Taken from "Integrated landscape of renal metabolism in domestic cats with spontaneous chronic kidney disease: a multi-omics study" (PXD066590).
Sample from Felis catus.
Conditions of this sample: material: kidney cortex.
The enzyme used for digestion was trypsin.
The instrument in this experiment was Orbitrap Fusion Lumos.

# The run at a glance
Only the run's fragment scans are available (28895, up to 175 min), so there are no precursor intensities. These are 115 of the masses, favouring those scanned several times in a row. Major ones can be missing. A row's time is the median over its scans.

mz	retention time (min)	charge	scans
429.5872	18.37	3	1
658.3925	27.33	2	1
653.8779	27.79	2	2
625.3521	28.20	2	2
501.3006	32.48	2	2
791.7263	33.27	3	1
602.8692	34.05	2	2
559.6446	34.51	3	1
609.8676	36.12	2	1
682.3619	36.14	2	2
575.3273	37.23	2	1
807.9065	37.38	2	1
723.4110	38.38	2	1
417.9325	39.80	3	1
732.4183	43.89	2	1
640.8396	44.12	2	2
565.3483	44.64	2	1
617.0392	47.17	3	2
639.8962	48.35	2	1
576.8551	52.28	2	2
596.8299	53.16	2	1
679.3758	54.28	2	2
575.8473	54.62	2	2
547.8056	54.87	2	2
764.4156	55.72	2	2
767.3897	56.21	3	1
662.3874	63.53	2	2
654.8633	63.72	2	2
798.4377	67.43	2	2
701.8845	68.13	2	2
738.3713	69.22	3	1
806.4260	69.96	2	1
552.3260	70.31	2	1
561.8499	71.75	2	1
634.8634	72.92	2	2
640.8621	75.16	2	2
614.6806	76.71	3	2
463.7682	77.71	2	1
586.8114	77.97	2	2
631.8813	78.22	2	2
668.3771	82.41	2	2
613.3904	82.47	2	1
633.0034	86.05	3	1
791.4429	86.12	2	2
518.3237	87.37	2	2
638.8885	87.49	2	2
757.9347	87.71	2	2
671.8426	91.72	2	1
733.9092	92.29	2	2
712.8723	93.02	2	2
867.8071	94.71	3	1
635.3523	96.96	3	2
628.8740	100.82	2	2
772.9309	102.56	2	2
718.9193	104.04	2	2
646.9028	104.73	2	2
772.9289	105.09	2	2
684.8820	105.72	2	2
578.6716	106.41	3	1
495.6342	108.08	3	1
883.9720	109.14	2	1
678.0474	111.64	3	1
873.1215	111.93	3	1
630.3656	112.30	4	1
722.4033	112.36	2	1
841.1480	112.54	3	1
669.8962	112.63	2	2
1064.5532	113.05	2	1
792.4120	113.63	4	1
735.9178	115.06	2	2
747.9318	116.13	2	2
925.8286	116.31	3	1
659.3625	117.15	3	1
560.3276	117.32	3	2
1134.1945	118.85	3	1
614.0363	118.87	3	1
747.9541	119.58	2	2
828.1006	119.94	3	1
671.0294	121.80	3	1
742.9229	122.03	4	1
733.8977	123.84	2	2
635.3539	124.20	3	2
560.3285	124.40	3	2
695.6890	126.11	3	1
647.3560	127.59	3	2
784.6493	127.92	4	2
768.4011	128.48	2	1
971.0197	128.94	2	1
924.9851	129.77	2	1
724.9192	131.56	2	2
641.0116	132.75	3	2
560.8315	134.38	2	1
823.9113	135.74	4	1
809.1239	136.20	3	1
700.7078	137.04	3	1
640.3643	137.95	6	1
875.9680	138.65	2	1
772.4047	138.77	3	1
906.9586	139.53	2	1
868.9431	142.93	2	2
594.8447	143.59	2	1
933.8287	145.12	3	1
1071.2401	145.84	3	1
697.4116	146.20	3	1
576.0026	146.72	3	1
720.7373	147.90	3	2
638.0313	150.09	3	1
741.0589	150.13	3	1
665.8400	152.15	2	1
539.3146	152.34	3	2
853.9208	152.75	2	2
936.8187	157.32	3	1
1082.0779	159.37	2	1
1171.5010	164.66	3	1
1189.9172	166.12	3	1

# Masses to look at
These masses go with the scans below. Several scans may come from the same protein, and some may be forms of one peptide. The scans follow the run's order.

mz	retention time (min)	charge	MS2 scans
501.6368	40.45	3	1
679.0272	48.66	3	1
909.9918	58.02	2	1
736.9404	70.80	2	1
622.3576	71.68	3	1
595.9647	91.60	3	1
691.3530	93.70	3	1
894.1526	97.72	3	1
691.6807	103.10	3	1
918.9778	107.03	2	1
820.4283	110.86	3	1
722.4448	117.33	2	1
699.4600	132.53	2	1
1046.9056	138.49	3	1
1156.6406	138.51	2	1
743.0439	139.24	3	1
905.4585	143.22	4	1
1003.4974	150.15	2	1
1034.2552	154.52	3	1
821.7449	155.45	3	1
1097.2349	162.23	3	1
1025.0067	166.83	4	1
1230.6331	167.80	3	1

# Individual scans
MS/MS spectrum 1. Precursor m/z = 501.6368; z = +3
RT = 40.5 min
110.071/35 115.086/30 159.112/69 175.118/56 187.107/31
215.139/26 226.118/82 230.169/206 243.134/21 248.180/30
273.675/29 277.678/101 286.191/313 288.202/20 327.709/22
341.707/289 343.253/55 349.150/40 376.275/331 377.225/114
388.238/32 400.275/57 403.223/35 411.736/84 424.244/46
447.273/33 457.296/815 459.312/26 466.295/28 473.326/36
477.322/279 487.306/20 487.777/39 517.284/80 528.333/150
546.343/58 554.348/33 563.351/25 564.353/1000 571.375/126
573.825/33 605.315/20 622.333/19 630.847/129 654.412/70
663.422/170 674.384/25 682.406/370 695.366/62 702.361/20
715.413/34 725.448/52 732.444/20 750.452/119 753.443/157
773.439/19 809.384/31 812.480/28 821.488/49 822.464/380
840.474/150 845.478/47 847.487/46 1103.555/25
Likeliest peptide: [TMT6plex]-LGGPQASVSTK[TMT6plex]
Confidence in the match: 99%
Ions assigned:
- 159.112: internal SV-CO
- 187.107: internal SV
- 226.118: internal PQ
- 230.169: intact tag
- 273.675: y3-H2O++
- 343.253: b1
- 376.275: y1
- 400.275: b2
- 457.296: b3
- 459.312: y2-H2O
- 477.322: y2
- 546.343: y3-H2O
- 554.348: b4
- 564.353: y3
- 654.412: a5
- 663.422: y4
- 682.406: b5
- 725.448: a6
- 732.444: y5-H2O
- 750.452: y5
- 753.443: b6
- 812.480: a7
- 821.488: y6
- 822.464: b7-H2O
- 840.474: b7

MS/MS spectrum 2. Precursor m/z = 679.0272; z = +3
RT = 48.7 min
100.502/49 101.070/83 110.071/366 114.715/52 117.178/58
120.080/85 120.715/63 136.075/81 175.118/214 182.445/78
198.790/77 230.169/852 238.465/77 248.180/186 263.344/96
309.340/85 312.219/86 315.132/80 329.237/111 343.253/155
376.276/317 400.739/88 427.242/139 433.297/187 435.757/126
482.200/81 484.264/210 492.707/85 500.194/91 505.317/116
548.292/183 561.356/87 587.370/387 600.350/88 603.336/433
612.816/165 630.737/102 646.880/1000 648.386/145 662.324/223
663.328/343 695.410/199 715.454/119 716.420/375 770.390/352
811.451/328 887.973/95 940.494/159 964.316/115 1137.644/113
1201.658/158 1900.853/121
Likeliest peptide: [TMT6plex]-MIELHNQEYSQGK[TMT6plex]
Confidence in the match: 98%
Ions assigned:
- 101.070: immonium Q
- 110.071: immonium H
- 136.075: immonium Y
- 230.169: intact tag
- 376.276: y1
- 427.242: b5++
- 433.297: y2
- 484.264: b6++
- 548.292: b7++
- 561.356: y3
- 603.336: b3
- 612.816: b8++
- 648.386: y4
- 716.420: b4
- 811.451: y5
- 940.494: y6

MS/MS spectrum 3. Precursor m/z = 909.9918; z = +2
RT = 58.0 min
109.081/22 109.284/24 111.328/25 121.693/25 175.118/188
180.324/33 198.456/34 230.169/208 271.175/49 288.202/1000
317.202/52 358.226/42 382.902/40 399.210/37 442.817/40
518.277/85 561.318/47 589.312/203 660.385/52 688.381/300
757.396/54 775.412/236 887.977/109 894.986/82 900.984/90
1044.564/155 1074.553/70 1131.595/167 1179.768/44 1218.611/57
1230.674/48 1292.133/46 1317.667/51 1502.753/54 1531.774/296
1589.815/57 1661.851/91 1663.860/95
Likeliest peptide: [TMT6plex]-SGSGAVSPTTGSVVDIR
Confidence in the match: 98%
Ions assigned:
- 175.118: y1
- 230.169: intact tag
- 271.175: y2-NH3
- 288.202: y2
- 317.202: b1
- 518.277: b4
- 561.318: a5
- 589.312: b5
- 660.385: a6
- 688.381: b6
- 757.396: b7-H2O
- 775.412: b7
- 900.984: prec-H2O++
- 1044.564: y10
- 1074.553: b10
- 1218.611: b12
- 1230.674: y12
- 1531.774: b15

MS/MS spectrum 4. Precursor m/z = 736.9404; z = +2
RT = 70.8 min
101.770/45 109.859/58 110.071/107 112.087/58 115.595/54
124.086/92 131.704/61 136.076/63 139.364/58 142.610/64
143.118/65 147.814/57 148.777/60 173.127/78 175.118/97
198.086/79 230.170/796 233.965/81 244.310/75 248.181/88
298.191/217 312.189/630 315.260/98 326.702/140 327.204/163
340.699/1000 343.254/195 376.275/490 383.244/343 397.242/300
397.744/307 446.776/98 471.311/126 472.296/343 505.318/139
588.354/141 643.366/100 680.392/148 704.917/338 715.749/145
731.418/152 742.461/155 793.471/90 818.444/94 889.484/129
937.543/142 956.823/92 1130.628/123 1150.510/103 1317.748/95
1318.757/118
Likeliest peptide: [TMT6plex]-LQLASPEEK[TMT6plex]
Confidence in the match: 99%
Ions assigned:
- 230.170: intact tag
- 315.260: a1
- 343.254: b1
- 376.275: y1
- 471.311: b2
- 505.318: y2
- 731.418: y4
- 742.461: b5
- 818.444: y5
- 889.484: y6
- 1130.628: y8

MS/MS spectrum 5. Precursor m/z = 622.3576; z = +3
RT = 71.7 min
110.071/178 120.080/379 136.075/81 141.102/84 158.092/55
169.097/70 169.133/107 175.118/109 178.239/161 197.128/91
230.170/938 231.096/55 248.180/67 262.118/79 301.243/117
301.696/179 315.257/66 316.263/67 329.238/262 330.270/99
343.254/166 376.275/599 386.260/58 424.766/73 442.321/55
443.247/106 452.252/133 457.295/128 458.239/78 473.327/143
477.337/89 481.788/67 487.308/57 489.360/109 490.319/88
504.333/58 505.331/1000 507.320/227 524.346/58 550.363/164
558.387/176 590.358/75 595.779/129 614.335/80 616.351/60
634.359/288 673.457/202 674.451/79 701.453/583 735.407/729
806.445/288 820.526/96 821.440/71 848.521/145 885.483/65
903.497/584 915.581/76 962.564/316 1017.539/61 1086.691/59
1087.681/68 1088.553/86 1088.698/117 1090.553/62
Likeliest peptide: [TMT6plex]-KFPVFNPATEEK[TMT6plex]
Confidence in the match: 55%
Lower-ranked matches: K[TMT6plex]FPVFNPATEEK[TMT6plex] [40%]
Ions assigned (first sequence):
- 120.080: immonium F
- 141.102: internal PA-CO
- 169.097: internal PA
- 169.133: internal PV-CO
- 197.128: internal PV
- 230.170: intact tag
- 231.096: internal TE
- 262.118: internal FN
- 301.696: b3++
- 330.270: a1
- 376.275: y1
- 424.766: b5++
- 443.247: y6-H2O++
- 452.252: y6++
- 458.239: internal PVFN
- 477.337: a2
- 481.788: b6++
- 487.308: y2-H2O
- 505.331: b2
- 616.351: b9++
- 634.359: y3
- 673.457: a4
- 674.451: a4 M+1
- 701.453: b4
- 735.407: y4
- 806.445: y5
- 820.526: a5
- 848.521: b5
- 885.483: y6-H2O
- 903.497: y6
- 962.564: b6
- 1017.539: y7

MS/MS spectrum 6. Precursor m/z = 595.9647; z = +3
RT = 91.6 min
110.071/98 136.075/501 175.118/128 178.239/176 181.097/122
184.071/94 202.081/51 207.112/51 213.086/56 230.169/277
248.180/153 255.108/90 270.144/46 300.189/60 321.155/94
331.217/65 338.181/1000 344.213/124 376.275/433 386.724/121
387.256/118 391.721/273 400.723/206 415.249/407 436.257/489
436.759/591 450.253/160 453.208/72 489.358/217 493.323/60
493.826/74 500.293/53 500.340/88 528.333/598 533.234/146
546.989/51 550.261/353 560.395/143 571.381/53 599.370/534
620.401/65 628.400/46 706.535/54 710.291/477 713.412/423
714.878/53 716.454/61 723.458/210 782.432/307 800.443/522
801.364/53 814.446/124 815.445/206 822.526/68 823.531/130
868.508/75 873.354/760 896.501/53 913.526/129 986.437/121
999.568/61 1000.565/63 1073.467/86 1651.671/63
Likeliest peptide: [TMT6plex]-NALANSLYC[Carbamidomethyl]PDYR
Confidence in the match: 99%
Ions assigned:
- 136.075: immonium Y
- 175.118: y1
- 184.071: internal NS-H2O
- 202.081: internal NS
- 213.086: internal PD
- 230.169: intact tag
- 321.155: y2-NH3
- 338.181: y2
- 344.213: b1
- 387.256: a2
- 415.249: b2
- 453.208: y3
- 500.340: a3
- 528.333: b3
- 533.234: y4-NH3
- 550.261: y4
- 571.381: a4
- 599.370: b4
- 710.291: y5
- 713.412: b5
- 782.432: b6-H2O
- 800.443: b6
- 873.354: y6
- 896.501: b7-NH3
- 913.526: b7
- 986.437: y7
- 1073.467: y8

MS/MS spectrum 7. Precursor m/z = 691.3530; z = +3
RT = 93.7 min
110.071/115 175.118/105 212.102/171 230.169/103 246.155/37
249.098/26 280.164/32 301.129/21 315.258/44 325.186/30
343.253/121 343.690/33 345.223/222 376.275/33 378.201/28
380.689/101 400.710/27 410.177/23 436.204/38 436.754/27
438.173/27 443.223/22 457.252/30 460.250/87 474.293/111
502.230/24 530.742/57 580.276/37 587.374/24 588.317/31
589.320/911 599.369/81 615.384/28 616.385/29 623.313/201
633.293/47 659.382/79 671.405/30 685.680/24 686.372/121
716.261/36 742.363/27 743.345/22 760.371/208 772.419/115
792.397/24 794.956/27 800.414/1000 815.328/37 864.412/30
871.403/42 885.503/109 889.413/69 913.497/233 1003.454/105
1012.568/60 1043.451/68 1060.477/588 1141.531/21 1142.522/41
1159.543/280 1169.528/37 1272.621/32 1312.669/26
Likeliest peptide: [TMT6plex]-IMDPNIVGNEHYDVAR
Confidence in the match: 99%
Ions assigned:
- 110.071: immonium H
- 175.118: y1
- 212.102: internal PN
- 230.169: intact tag
- 246.155: y2
- 301.129: internal HY
- 315.258: a1
- 325.186: internal PNI
- 343.253: b1
- 345.223: y3
- 380.689: y6++
- 436.204: y7-H2O++
- 438.173: internal GNEH
- 443.223: y4-NH3
- 460.250: y4
- 474.293: b2
- 502.230: y8++
- 530.742: y9++
- 580.276: y10++
- 589.320: b3
- 623.313: y5
- 685.680: prec-NH3+++
- 686.372: b4
- 742.363: y13++
- 743.345: y6-NH3
- 760.371: y6
- 772.419: a5
- 800.414: b5
- 864.412: b13++
- 871.403: y7-H2O
- 885.503: a6
- 889.413: y7
- 913.497: b6
- 1003.454: y8
- 1012.568: b7
- 1043.451: y9-NH3
- 1060.477: y9
- 1141.531: y10-H2O
- 1142.522: y10-NH3
- 1159.543: y10
- 1272.621: y11
- 1312.669: b10

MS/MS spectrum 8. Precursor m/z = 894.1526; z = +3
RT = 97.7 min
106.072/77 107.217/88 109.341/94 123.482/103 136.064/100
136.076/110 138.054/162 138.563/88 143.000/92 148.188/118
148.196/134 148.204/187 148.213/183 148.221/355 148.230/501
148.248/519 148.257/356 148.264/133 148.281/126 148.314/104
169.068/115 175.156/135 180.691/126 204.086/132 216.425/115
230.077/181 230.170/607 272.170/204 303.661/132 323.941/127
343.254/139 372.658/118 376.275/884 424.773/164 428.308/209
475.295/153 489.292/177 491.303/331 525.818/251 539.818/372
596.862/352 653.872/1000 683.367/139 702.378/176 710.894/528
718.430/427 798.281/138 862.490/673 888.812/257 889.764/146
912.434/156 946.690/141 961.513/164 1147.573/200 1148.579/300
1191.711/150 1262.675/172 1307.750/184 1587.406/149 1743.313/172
Likeliest peptide: [TMT6plex]-K[TMT6plex]FNETLN[Deamidated]NIGENEGGIDK[TMT6plex]
Confidence in the match: 85%
Lower-ranked matches: [TMT6plex]-K[TMT6plex]FNETLNN[Deamidated]IGENEGGIDK[TMT6plex] [5%]
Ions assigned (first sequence):
- 230.170: intact tag
- 376.275: y1
- 424.773: b3++
- 489.292: b4++
- 491.303: y2
- 539.818: b5++
- 653.872: b7++
- 702.378: b8-NH3++
- 710.894: b8++
- 718.430: y5
- 961.513: y7
- 1147.573: y9
- 1191.711: b6

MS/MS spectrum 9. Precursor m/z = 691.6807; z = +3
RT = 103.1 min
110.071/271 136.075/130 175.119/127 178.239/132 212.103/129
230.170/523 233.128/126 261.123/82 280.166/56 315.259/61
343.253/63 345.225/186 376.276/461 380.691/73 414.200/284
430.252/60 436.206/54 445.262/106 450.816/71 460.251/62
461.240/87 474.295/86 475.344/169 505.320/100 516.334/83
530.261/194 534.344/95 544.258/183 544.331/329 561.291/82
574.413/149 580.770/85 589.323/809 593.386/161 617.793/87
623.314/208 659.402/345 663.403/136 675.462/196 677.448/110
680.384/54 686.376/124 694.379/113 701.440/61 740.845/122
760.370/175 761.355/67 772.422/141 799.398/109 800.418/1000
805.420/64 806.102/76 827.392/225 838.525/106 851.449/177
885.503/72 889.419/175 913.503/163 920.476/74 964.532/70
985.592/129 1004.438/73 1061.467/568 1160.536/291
Against scan 7, this peptide measures about 0.98 Da heavier. Shared peaks include scan 7's b6, y1, y3, y4, y5, y6, y6++ and y7. Moved by the same mass, divided by the ion's charge: scan 7's y8 to 1004.438, y9 to 1061.467, y10 to 1160.536, y10++ to 580.770.
Likeliest peptide: [TMT6plex]-IMDPNIVGN[Deamidated]EHYDVAR
Confidence in the match: 90%
Ions assigned:
- 110.071: immonium H
- 136.075: immonium Y
- 175.119: y1
- 212.103: internal PN
- 230.170: intact tag
- 315.259: a1
- 343.253: b1
- 345.225: y3
- 380.691: y6++
- 436.206: y7-H2O++
- 460.251: y4
- 474.295: b2
- 580.770: y10++
- 589.323: b3
- 623.314: y5
- 686.376: b4
- 760.370: y6
- 772.422: a5
- 800.418: b5
- 885.503: a6
- 889.419: y7
- 913.503: b6
- 1004.438: y8
- 1061.467: y9
- 1160.536: y10

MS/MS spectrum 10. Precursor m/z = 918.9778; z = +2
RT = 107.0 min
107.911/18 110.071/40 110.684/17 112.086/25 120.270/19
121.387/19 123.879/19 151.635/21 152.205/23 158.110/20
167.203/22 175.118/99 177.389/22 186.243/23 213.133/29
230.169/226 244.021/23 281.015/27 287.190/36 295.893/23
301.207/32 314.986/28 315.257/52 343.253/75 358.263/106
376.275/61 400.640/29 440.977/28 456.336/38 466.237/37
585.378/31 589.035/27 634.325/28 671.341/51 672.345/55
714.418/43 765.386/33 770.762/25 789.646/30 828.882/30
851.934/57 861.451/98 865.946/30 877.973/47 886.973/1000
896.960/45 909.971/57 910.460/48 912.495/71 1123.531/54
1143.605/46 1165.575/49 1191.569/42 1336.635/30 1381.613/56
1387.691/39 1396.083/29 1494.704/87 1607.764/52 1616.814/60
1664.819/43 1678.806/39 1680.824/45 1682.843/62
Likeliest peptide: [TMT6plex]-ILEETQEAVEYQR
Confidence in the match: 99%
Ions assigned:
- 112.086: immonium R-NH3
- 175.118: y1
- 230.169: intact tag
- 315.257: a1
- 343.253: b1
- 456.336: b2
- 466.237: y3
- 585.378: b3
- 714.418: b4
- 765.386: y6
- 909.971: prec-H2O++
- 910.460: prec-NH3++
- 1123.531: y9
- 1143.605: b8
- 1381.613: y11
- 1494.704: y12

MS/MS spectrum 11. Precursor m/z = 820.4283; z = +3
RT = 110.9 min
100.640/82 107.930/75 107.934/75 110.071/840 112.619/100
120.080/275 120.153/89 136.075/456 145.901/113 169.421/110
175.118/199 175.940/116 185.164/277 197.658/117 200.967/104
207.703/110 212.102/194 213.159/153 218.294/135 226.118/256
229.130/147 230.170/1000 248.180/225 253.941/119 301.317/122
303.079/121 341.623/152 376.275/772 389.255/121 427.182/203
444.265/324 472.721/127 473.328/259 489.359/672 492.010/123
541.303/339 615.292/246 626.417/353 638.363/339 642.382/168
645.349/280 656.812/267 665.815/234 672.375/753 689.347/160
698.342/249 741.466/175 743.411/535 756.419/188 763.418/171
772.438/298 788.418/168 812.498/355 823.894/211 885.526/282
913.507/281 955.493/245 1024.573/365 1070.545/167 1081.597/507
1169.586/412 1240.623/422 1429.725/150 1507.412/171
Likeliest peptide: [TMT6plex]-VDIDAPDVDAHGPDWHLK[TMT6plex] selected as M+1
Confidence in the match: 99%
Ions assigned:
- 110.071: immonium H
- 230.170: intact tag
- 376.275: y1
- 427.182: internal PDVD
- 444.265: b2
- 489.359: y2
- 541.303: y7++
- 626.417: y3
- 645.349: y9++
- 672.375: b4
- 689.347: b11++
- 743.411: b5
- 812.498: y4
- 823.894: b14++
- 955.493: b7
- 1024.573: y6
- 1081.597: y7
- 1169.586: b9
- 1240.623: b10

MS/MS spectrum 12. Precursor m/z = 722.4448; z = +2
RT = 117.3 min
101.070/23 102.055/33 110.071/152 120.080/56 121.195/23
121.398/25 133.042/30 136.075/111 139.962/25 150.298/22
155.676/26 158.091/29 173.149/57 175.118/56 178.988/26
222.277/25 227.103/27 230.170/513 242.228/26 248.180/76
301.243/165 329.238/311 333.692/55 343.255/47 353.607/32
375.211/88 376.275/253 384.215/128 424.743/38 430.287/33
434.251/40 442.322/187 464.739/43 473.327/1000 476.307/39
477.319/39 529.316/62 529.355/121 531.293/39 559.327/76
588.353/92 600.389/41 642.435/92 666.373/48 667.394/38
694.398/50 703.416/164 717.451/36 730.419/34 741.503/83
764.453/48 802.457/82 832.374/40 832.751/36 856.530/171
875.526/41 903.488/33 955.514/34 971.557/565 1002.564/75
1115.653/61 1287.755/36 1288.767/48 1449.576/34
Likeliest peptide: [TMT6plex]-VLSLVDDPK[TMT6plex]
Confidence in the match: 99%
Ions assigned:
- 230.170: intact tag
- 301.243: a1
- 329.238: b1
- 376.275: y1
- 442.322: b2
- 473.327: y2
- 529.355: b3
- 588.353: y3
- 642.435: b4
- 741.503: b5
- 802.457: y5
- 856.530: b6
- 971.557: b7
- 1002.564: y7
- 1115.653: y8

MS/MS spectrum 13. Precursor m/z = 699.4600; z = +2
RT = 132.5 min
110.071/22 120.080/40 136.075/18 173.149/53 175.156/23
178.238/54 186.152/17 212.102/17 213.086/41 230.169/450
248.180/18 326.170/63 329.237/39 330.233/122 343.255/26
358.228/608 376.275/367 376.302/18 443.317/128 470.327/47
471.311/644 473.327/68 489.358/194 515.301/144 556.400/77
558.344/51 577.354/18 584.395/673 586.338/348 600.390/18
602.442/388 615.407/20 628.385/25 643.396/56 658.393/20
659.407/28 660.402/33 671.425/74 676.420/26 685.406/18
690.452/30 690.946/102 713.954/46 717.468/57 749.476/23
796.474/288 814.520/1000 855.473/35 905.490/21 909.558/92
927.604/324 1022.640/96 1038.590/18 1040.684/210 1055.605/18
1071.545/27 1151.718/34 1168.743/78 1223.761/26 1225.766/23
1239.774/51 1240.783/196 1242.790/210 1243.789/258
Likeliest peptide: [TMT6plex]-QILPDILK[TMT6plex]
Confidence in the match: 99%
Ions assigned:
- 213.086: internal PD
- 230.169: intact tag
- 326.170: internal LPD
- 330.233: a1
- 358.228: b1
- 376.275: y1
- 443.317: a2
- 471.311: b2
- 489.358: y2
- 556.400: a3
- 584.395: b3
- 602.442: y3
- 690.452: prec-H2O++
- 690.946: prec-NH3++
- 717.468: y4
- 796.474: b5
- 814.520: y5
- 909.558: b6
- 927.604: y6
- 1022.640: b7
- 1040.684: y7

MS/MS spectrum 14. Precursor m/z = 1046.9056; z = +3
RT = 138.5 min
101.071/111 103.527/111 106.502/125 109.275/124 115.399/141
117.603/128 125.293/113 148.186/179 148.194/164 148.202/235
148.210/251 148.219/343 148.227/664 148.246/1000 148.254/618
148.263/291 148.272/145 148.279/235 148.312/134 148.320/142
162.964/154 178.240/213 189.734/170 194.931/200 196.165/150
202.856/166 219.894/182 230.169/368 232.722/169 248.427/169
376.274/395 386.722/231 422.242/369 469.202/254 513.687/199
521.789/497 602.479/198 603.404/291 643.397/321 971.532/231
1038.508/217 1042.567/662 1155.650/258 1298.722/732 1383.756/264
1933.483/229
Likeliest peptide: [TMT6plex]-TAGALEAQALVEQESLPGDQAQVLNK[TMT6plex]
Confidence in the match: 90%
Ions assigned:
- 101.071: immonium Q
- 230.169: intact tag
- 376.274: y1
- 469.202: internal PGDQA
- 603.404: y3
- 643.397: b5
- 971.532: b8
- 1042.567: b9
- 1155.650: b10
- 1298.722: y10
- 1383.756: b12

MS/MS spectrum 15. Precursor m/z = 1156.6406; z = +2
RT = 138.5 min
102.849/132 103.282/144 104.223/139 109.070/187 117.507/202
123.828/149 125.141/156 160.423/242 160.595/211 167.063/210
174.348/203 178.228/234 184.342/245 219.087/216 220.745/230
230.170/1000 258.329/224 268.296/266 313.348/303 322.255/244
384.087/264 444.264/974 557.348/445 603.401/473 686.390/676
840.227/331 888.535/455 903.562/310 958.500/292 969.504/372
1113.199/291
Likeliest peptide: [TMT6plex]-VDIEGPEINVEGVEGGLK[TMT6plex]
Confidence in the match: 90%
Ions assigned:
- 230.170: intact tag
- 444.264: b2
- 557.348: b3
- 603.401: y4
- 686.390: b4
- 888.535: y7
- 969.504: b7

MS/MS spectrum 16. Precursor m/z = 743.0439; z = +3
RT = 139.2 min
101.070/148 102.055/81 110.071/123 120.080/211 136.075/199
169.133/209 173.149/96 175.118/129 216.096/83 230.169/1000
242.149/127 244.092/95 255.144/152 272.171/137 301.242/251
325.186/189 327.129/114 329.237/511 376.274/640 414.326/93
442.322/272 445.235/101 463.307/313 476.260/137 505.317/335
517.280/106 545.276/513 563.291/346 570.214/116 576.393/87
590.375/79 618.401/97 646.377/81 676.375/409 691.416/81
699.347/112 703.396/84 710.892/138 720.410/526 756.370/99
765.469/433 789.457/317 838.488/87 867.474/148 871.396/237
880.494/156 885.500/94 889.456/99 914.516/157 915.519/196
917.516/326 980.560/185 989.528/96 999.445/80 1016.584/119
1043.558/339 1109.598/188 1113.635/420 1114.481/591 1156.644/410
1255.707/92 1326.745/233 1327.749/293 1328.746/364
Likeliest peptide: [TMT6plex]-GEEPGGDQDPVQLLSGFPR
Confidence in the match: 99%
Ions assigned:
- 101.070: immonium Q
- 102.055: immonium E
- 120.080: immonium F
- 175.118: y1
- 230.169: intact tag
- 255.144: y2-NH3
- 272.171: y2
- 325.186: internal PVQ
- 327.129: internal PGGD
- 476.260: y4
- 517.280: a3
- 545.276: b3
- 563.291: y5
- 570.214: internal PGGDQD
- 676.375: y6
- 699.347: b5
- 756.370: b6
- 789.457: y7
- 871.396: b7
- 917.516: y8
- 999.445: b8
- 1016.584: y9
- 1113.635: y10
- 1114.481: b9
Probably co-isolated: [TMT6plex]-VIYDFIEK[TMT6plex] (2+, m/z 742.94): y1 376.274, b2 442.322, y2 505.317, y3 618.401, b4 720.410, y4 765.469, b5 867.474, y5 880.494, b6 980.560, y6 1043.558, b7 1109.598, y7 1156.644

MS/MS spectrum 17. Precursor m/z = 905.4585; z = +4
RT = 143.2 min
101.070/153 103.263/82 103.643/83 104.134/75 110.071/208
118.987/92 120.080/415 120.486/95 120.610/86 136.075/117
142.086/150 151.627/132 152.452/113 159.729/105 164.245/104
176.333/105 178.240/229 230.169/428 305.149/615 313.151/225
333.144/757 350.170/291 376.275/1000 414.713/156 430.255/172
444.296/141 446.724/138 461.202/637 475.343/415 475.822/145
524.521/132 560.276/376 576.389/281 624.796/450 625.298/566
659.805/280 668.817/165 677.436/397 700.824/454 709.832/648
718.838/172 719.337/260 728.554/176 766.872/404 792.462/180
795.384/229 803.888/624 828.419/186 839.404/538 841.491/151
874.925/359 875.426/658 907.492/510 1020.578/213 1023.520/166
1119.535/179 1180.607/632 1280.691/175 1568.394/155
Likeliest peptide: [TMT6plex]-GQFHEYQESTIGAAFLTQTVC[Carbamidomethyl]LDDTTVK[TMT6plex] selected as M+1
Confidence in the match: 80%
Lower-ranked matches: [TMT6plex]-GQFHEYQESTIGAAFLTQ[Deamidated]TVC[Carbamidomethyl]LDDTTVK[TMT6plex] [10%]
Ions assigned (first sequence):
- 101.070: immonium Q
- 110.071: immonium H
- 120.080: immonium F
- 136.075: immonium Y
- 230.169: intact tag
- 376.275: y1
- 414.713: b5++
- 475.343: y2
- 560.276: b7++
- 576.389: y3
- 624.796: b8++
- 625.298: b8++ M+1
- 677.436: y4
- 709.832: b10-H2O++
- 718.838: b10++
- 719.337: b10++ M+1
- 792.462: y5
- 803.888: b12++
- 828.419: b5
- 839.404: b13++
- 874.925: b14++
- 875.426: b14++ M+1
- 907.492: y6
- 1020.578: y7
- 1119.535: b7
- 1180.607: y8

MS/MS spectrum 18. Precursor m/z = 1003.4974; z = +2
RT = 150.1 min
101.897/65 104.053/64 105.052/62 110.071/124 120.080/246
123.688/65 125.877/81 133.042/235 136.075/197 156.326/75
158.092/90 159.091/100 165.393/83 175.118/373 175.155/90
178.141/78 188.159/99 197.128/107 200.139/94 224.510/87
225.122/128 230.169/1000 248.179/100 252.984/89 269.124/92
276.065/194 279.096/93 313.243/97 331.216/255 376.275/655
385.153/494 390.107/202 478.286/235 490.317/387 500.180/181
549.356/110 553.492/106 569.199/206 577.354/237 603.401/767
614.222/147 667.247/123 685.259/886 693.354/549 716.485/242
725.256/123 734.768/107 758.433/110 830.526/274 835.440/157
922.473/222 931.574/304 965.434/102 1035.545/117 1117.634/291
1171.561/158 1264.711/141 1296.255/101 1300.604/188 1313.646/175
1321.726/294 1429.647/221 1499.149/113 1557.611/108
Likeliest peptide: [TMT6plex]-TFVEESIYDEFLER
Confidence in the match: 99%
Ions assigned:
- 120.080: immonium F
- 136.075: immonium Y
- 158.092: y1-NH3
- 175.118: y1
- 230.169: intact tag
- 331.216: b1
- 478.286: b2
- 549.356: a3
- 577.354: b3
- 693.354: y5
- 835.440: b5
- 922.473: b6
- 1171.561: y9
- 1300.604: y10
- 1313.646: b9
- 1429.647: y11

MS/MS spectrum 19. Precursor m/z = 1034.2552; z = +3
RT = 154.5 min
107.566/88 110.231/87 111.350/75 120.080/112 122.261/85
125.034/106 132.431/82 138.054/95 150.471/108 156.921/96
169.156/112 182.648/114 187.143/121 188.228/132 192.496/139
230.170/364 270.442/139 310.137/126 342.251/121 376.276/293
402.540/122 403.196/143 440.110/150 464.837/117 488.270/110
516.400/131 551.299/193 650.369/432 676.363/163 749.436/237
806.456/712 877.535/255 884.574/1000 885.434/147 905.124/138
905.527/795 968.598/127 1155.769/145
Likeliest peptide: [TMT6plex]-SYAVVGVPPDIM[Oxidation]GIGPAYAIPVALQK[TMT6plex]
Confidence in the match: 90%
Ions assigned:
- 230.170: intact tag
- 310.137: internal PPD
- 376.276: y1
- 403.196: internal PAYA
- 551.299: b3
- 650.369: b4
- 749.436: b5
- 806.456: b6
- 877.535: a7
- 884.574: y6
- 905.527: b7

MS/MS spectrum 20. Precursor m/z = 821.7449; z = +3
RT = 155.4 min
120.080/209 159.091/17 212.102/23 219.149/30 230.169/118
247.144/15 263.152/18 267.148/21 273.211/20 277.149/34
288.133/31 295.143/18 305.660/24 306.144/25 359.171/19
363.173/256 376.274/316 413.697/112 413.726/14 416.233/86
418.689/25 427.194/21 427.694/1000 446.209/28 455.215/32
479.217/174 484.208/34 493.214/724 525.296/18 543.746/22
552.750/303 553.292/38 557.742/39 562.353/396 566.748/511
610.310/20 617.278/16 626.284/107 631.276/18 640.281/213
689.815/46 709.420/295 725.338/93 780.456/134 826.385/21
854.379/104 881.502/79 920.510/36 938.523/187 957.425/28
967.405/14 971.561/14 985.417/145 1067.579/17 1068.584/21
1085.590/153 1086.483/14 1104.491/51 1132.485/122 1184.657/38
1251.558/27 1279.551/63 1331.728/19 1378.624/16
Likeliest peptide: [TMT6plex]-ADHGDEMFFVFGTAFWK[TMT6plex]
Confidence in the match: 99%
Ions assigned:
- 120.080: immonium F
- 159.091: immonium W
- 219.149: internal FV-CO
- 230.169: intact tag
- 247.144: internal FV
- 267.148: internal FF-CO
- 273.211: a1
- 277.149: b3++
- 288.133: internal FGT-H2O
- 295.143: internal FF
- 305.660: b4++
- 306.144: internal FGT
- 363.173: b5++
- 376.274: y1
- 416.233: b2
- 418.689: b6-H2O++
- 427.694: b6++
- 484.208: b7-H2O++
- 493.214: b7++
- 525.296: a3
- 553.292: b3
- 557.742: b8-H2O++
- 562.353: y2
- 566.748: b8++
- 610.310: b4
- 631.276: b9-H2O++
- 640.281: b9++
- 689.815: b10++
- 709.420: y3
- 725.338: b5
- 780.456: y4
- 826.385: a6
- 854.379: b6
- 881.502: y5
- 920.510: y6-H2O
- 938.523: y6
- 957.425: a7
- 967.405: b7-H2O
- 985.417: b7
- 1067.579: y7-H2O
- 1068.584: y7-H2O M+1
- 1085.590: y7
- 1104.491: a8
- 1132.485: b8
- 1184.657: y8
- 1251.558: a9
- 1279.551: b9
- 1331.728: y9
- 1378.624: b10

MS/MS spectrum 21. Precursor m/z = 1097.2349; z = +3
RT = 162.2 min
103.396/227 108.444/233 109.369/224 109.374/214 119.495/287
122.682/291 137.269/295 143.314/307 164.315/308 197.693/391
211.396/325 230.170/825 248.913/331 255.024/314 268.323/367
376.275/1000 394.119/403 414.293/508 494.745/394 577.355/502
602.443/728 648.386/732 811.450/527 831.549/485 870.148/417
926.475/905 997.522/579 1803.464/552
Likeliest peptide: [TMT6plex]-ALYAYDAQDTDELSFNANDIIDIIK[TMT6plex]
Confidence in the match: 90%
Ions assigned:
- 230.170: intact tag
- 376.275: y1
- 414.293: b2
- 577.355: b3
- 602.443: y3
- 648.386: b4
- 811.450: b5
- 926.475: b6
- 997.522: b7

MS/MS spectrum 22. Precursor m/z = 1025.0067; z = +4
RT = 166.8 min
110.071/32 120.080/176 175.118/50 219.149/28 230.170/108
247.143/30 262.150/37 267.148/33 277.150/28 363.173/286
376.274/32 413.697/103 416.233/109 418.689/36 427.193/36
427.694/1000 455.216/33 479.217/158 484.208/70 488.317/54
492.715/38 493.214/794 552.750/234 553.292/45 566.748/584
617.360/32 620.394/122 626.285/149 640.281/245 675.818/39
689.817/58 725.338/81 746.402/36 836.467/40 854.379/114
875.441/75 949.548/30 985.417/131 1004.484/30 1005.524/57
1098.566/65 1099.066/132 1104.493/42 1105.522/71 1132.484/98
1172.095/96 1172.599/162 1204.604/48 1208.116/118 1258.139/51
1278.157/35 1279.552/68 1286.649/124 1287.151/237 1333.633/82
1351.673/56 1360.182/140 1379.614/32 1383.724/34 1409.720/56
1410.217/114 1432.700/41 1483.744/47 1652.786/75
Relative to scan 20, the neutral mass is about 1633.78 Da heavier. The peaks in common include scan 20's b6++, b7, b7++, b8, b8++, b9, b9++ and b10++.
Likeliest peptide: [TMT6plex]-ADHGDEMFFVFGTAFWK[TMT6plex]GYVEVTEEEELLSR
Confidence in the match: 99%
Ions assigned:
- 110.071: immonium H
- 120.080: immonium F
- 175.118: y1
- 219.149: internal FV-CO
- 230.170: intact tag
- 247.143: internal FV
- 262.150: y2
- 277.150: b3++
- 363.173: b5++
- 416.233: b2
- 418.689: b6-H2O++
- 427.694: b6++
- 484.208: b7-H2O++
- 488.317: y4
- 493.214: b7++
- 553.292: b3
- 566.748: b8++
- 617.360: y5
- 640.281: b9++
- 689.817: b10++
- 725.338: b5
- 746.402: y6
- 854.379: b6
- 875.441: y7
- 985.417: b7
- 1004.484: y8
- 1005.524: y15++
- 1098.566: y16++
- 1099.066: y16++ M+1
- 1104.493: a8
- 1105.522: y9
- 1132.484: b8
- 1172.095: y17++
- 1172.599: y17++ M+1
- 1204.604: y10
- 1258.139: y19++
- 1278.157: y20-NH3++
- 1279.552: b9
- 1286.649: y20++
- 1287.151: y20++ M+1
- 1333.633: y11
- 1351.673: y21-NH3++
- 1360.182: y21++
- 1409.720: y22++
- 1410.217: y22++ M+1
- 1432.700: y12
- 1652.786: y14

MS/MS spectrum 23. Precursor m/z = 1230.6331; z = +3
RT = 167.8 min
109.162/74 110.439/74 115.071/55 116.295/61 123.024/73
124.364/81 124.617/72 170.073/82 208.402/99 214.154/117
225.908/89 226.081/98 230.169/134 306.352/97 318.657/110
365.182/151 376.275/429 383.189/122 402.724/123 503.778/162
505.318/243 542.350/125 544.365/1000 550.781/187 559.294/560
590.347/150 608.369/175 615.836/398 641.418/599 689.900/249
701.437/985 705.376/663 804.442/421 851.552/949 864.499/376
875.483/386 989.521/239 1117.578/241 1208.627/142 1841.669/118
Likeliest peptide: no reliable match
Part of the spectrum fits: [TMT6plex]-AFAADVANQLATDAVQIFGGSGFNTEYPVEK[TMT6plex] (3+, m/z 1230.30): y1 376.275, y2 505.318, b4 590.347, y4 701.437, b5 705.376, b6 804.442, y5 864.499, b7 875.483, b8 989.521, b9 1117.578, y8 1208.627

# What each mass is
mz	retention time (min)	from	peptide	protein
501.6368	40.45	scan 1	[TMT6plex]-LGGPQASVSTK[TMT6plex]	DECR2
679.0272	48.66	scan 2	[TMT6plex]-MIELHNQEYSQGK[TMT6plex]	Cathepsin L1 (A0ABI7WP54)
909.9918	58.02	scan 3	[TMT6plex]-SGSGAVSPTTGSVVDIR	AHNAK
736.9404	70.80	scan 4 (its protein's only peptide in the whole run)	[TMT6plex]-LQLASPEEK[TMT6plex]	PCID2 (rests on one peptide)
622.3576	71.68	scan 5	[TMT6plex]-KFPVFNPATEEK[TMT6plex] (site uncertain)	ALDH1A1
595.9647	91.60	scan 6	[TMT6plex]-NALANSLYC[Carbamidomethyl]PDYR	UQCRC2
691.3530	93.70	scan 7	[TMT6plex]-IMDPNIVGNEHYDVAR	ATP5F1B
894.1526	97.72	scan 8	[TMT6plex]-K[TMT6plex]FNETLN[Deamidated]NIGENEGGIDK[TMT6plex] (site uncertain)	GBE1
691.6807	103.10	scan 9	[TMT6plex]-IMDPNIVGN[Deamidated]EHYDVAR	ATP5F1B
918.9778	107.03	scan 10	[TMT6plex]-ILEETQEAVEYQR	CHMP6
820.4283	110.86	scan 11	[TMT6plex]-VDIDAPDVDAHGPDWHLK[TMT6plex] selected as M+1	AHNAK
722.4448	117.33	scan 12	[TMT6plex]-VLSLVDDPK[TMT6plex]	MRPL37
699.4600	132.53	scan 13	[TMT6plex]-QILPDILK[TMT6plex]	CBS
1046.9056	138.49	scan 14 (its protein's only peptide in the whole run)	[TMT6plex]-TAGALEAQALVEQESLPGDQAQVLNK[TMT6plex]	TMED8 (rests on one peptide)
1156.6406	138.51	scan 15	[TMT6plex]-VDIEGPEINVEGVEGGLK[TMT6plex]	AHNAK
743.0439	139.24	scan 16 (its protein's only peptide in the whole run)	[TMT6plex]-GEEPGGDQDPVQLLSGFPR	UBXN1 (rests on one peptide)
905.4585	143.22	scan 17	[TMT6plex]-GQFHEYQESTIGAAFLTQTVC[Carbamidomethyl]LDDTTVK[TMT6plex] selected as M+1 (modification uncertain)	a variant or close relative of RAB5A
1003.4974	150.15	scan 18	[TMT6plex]-TFVEESIYDEFLER	a variant or close relative of ALDH2
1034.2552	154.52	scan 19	[TMT6plex]-SYAVVGVPPDIM[Oxidation]GIGPAYAIPVALQK[TMT6plex]	ACAA1
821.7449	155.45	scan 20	[TMT6plex]-ADHGDEMFFVFGTAFWK[TMT6plex]	CES2
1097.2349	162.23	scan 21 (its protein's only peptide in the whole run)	[TMT6plex]-ALYAYDAQDTDELSFNANDIIDIIK[TMT6plex]	MYO1E (rests on one peptide)
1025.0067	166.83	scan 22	[TMT6plex]-ADHGDEMFFVFGTAFWK[TMT6plex]GYVEVTEEEELLSR	CES2
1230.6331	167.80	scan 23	unassigned	-

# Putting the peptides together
- Scans 3, 11 and 15: 3 peptides of PDZ domain-containing protein (AHNAK, A0ABI8ARC1). These scans cover residues 211-227, 857-874 and 3497-3514 of its 5751 residues.
- Scans 20 and 22: 2 peptides of Carboxylic ester hydrolase (CES2, A0ABI7W7D5). These scans cover residues 472-502 of its 611 residues.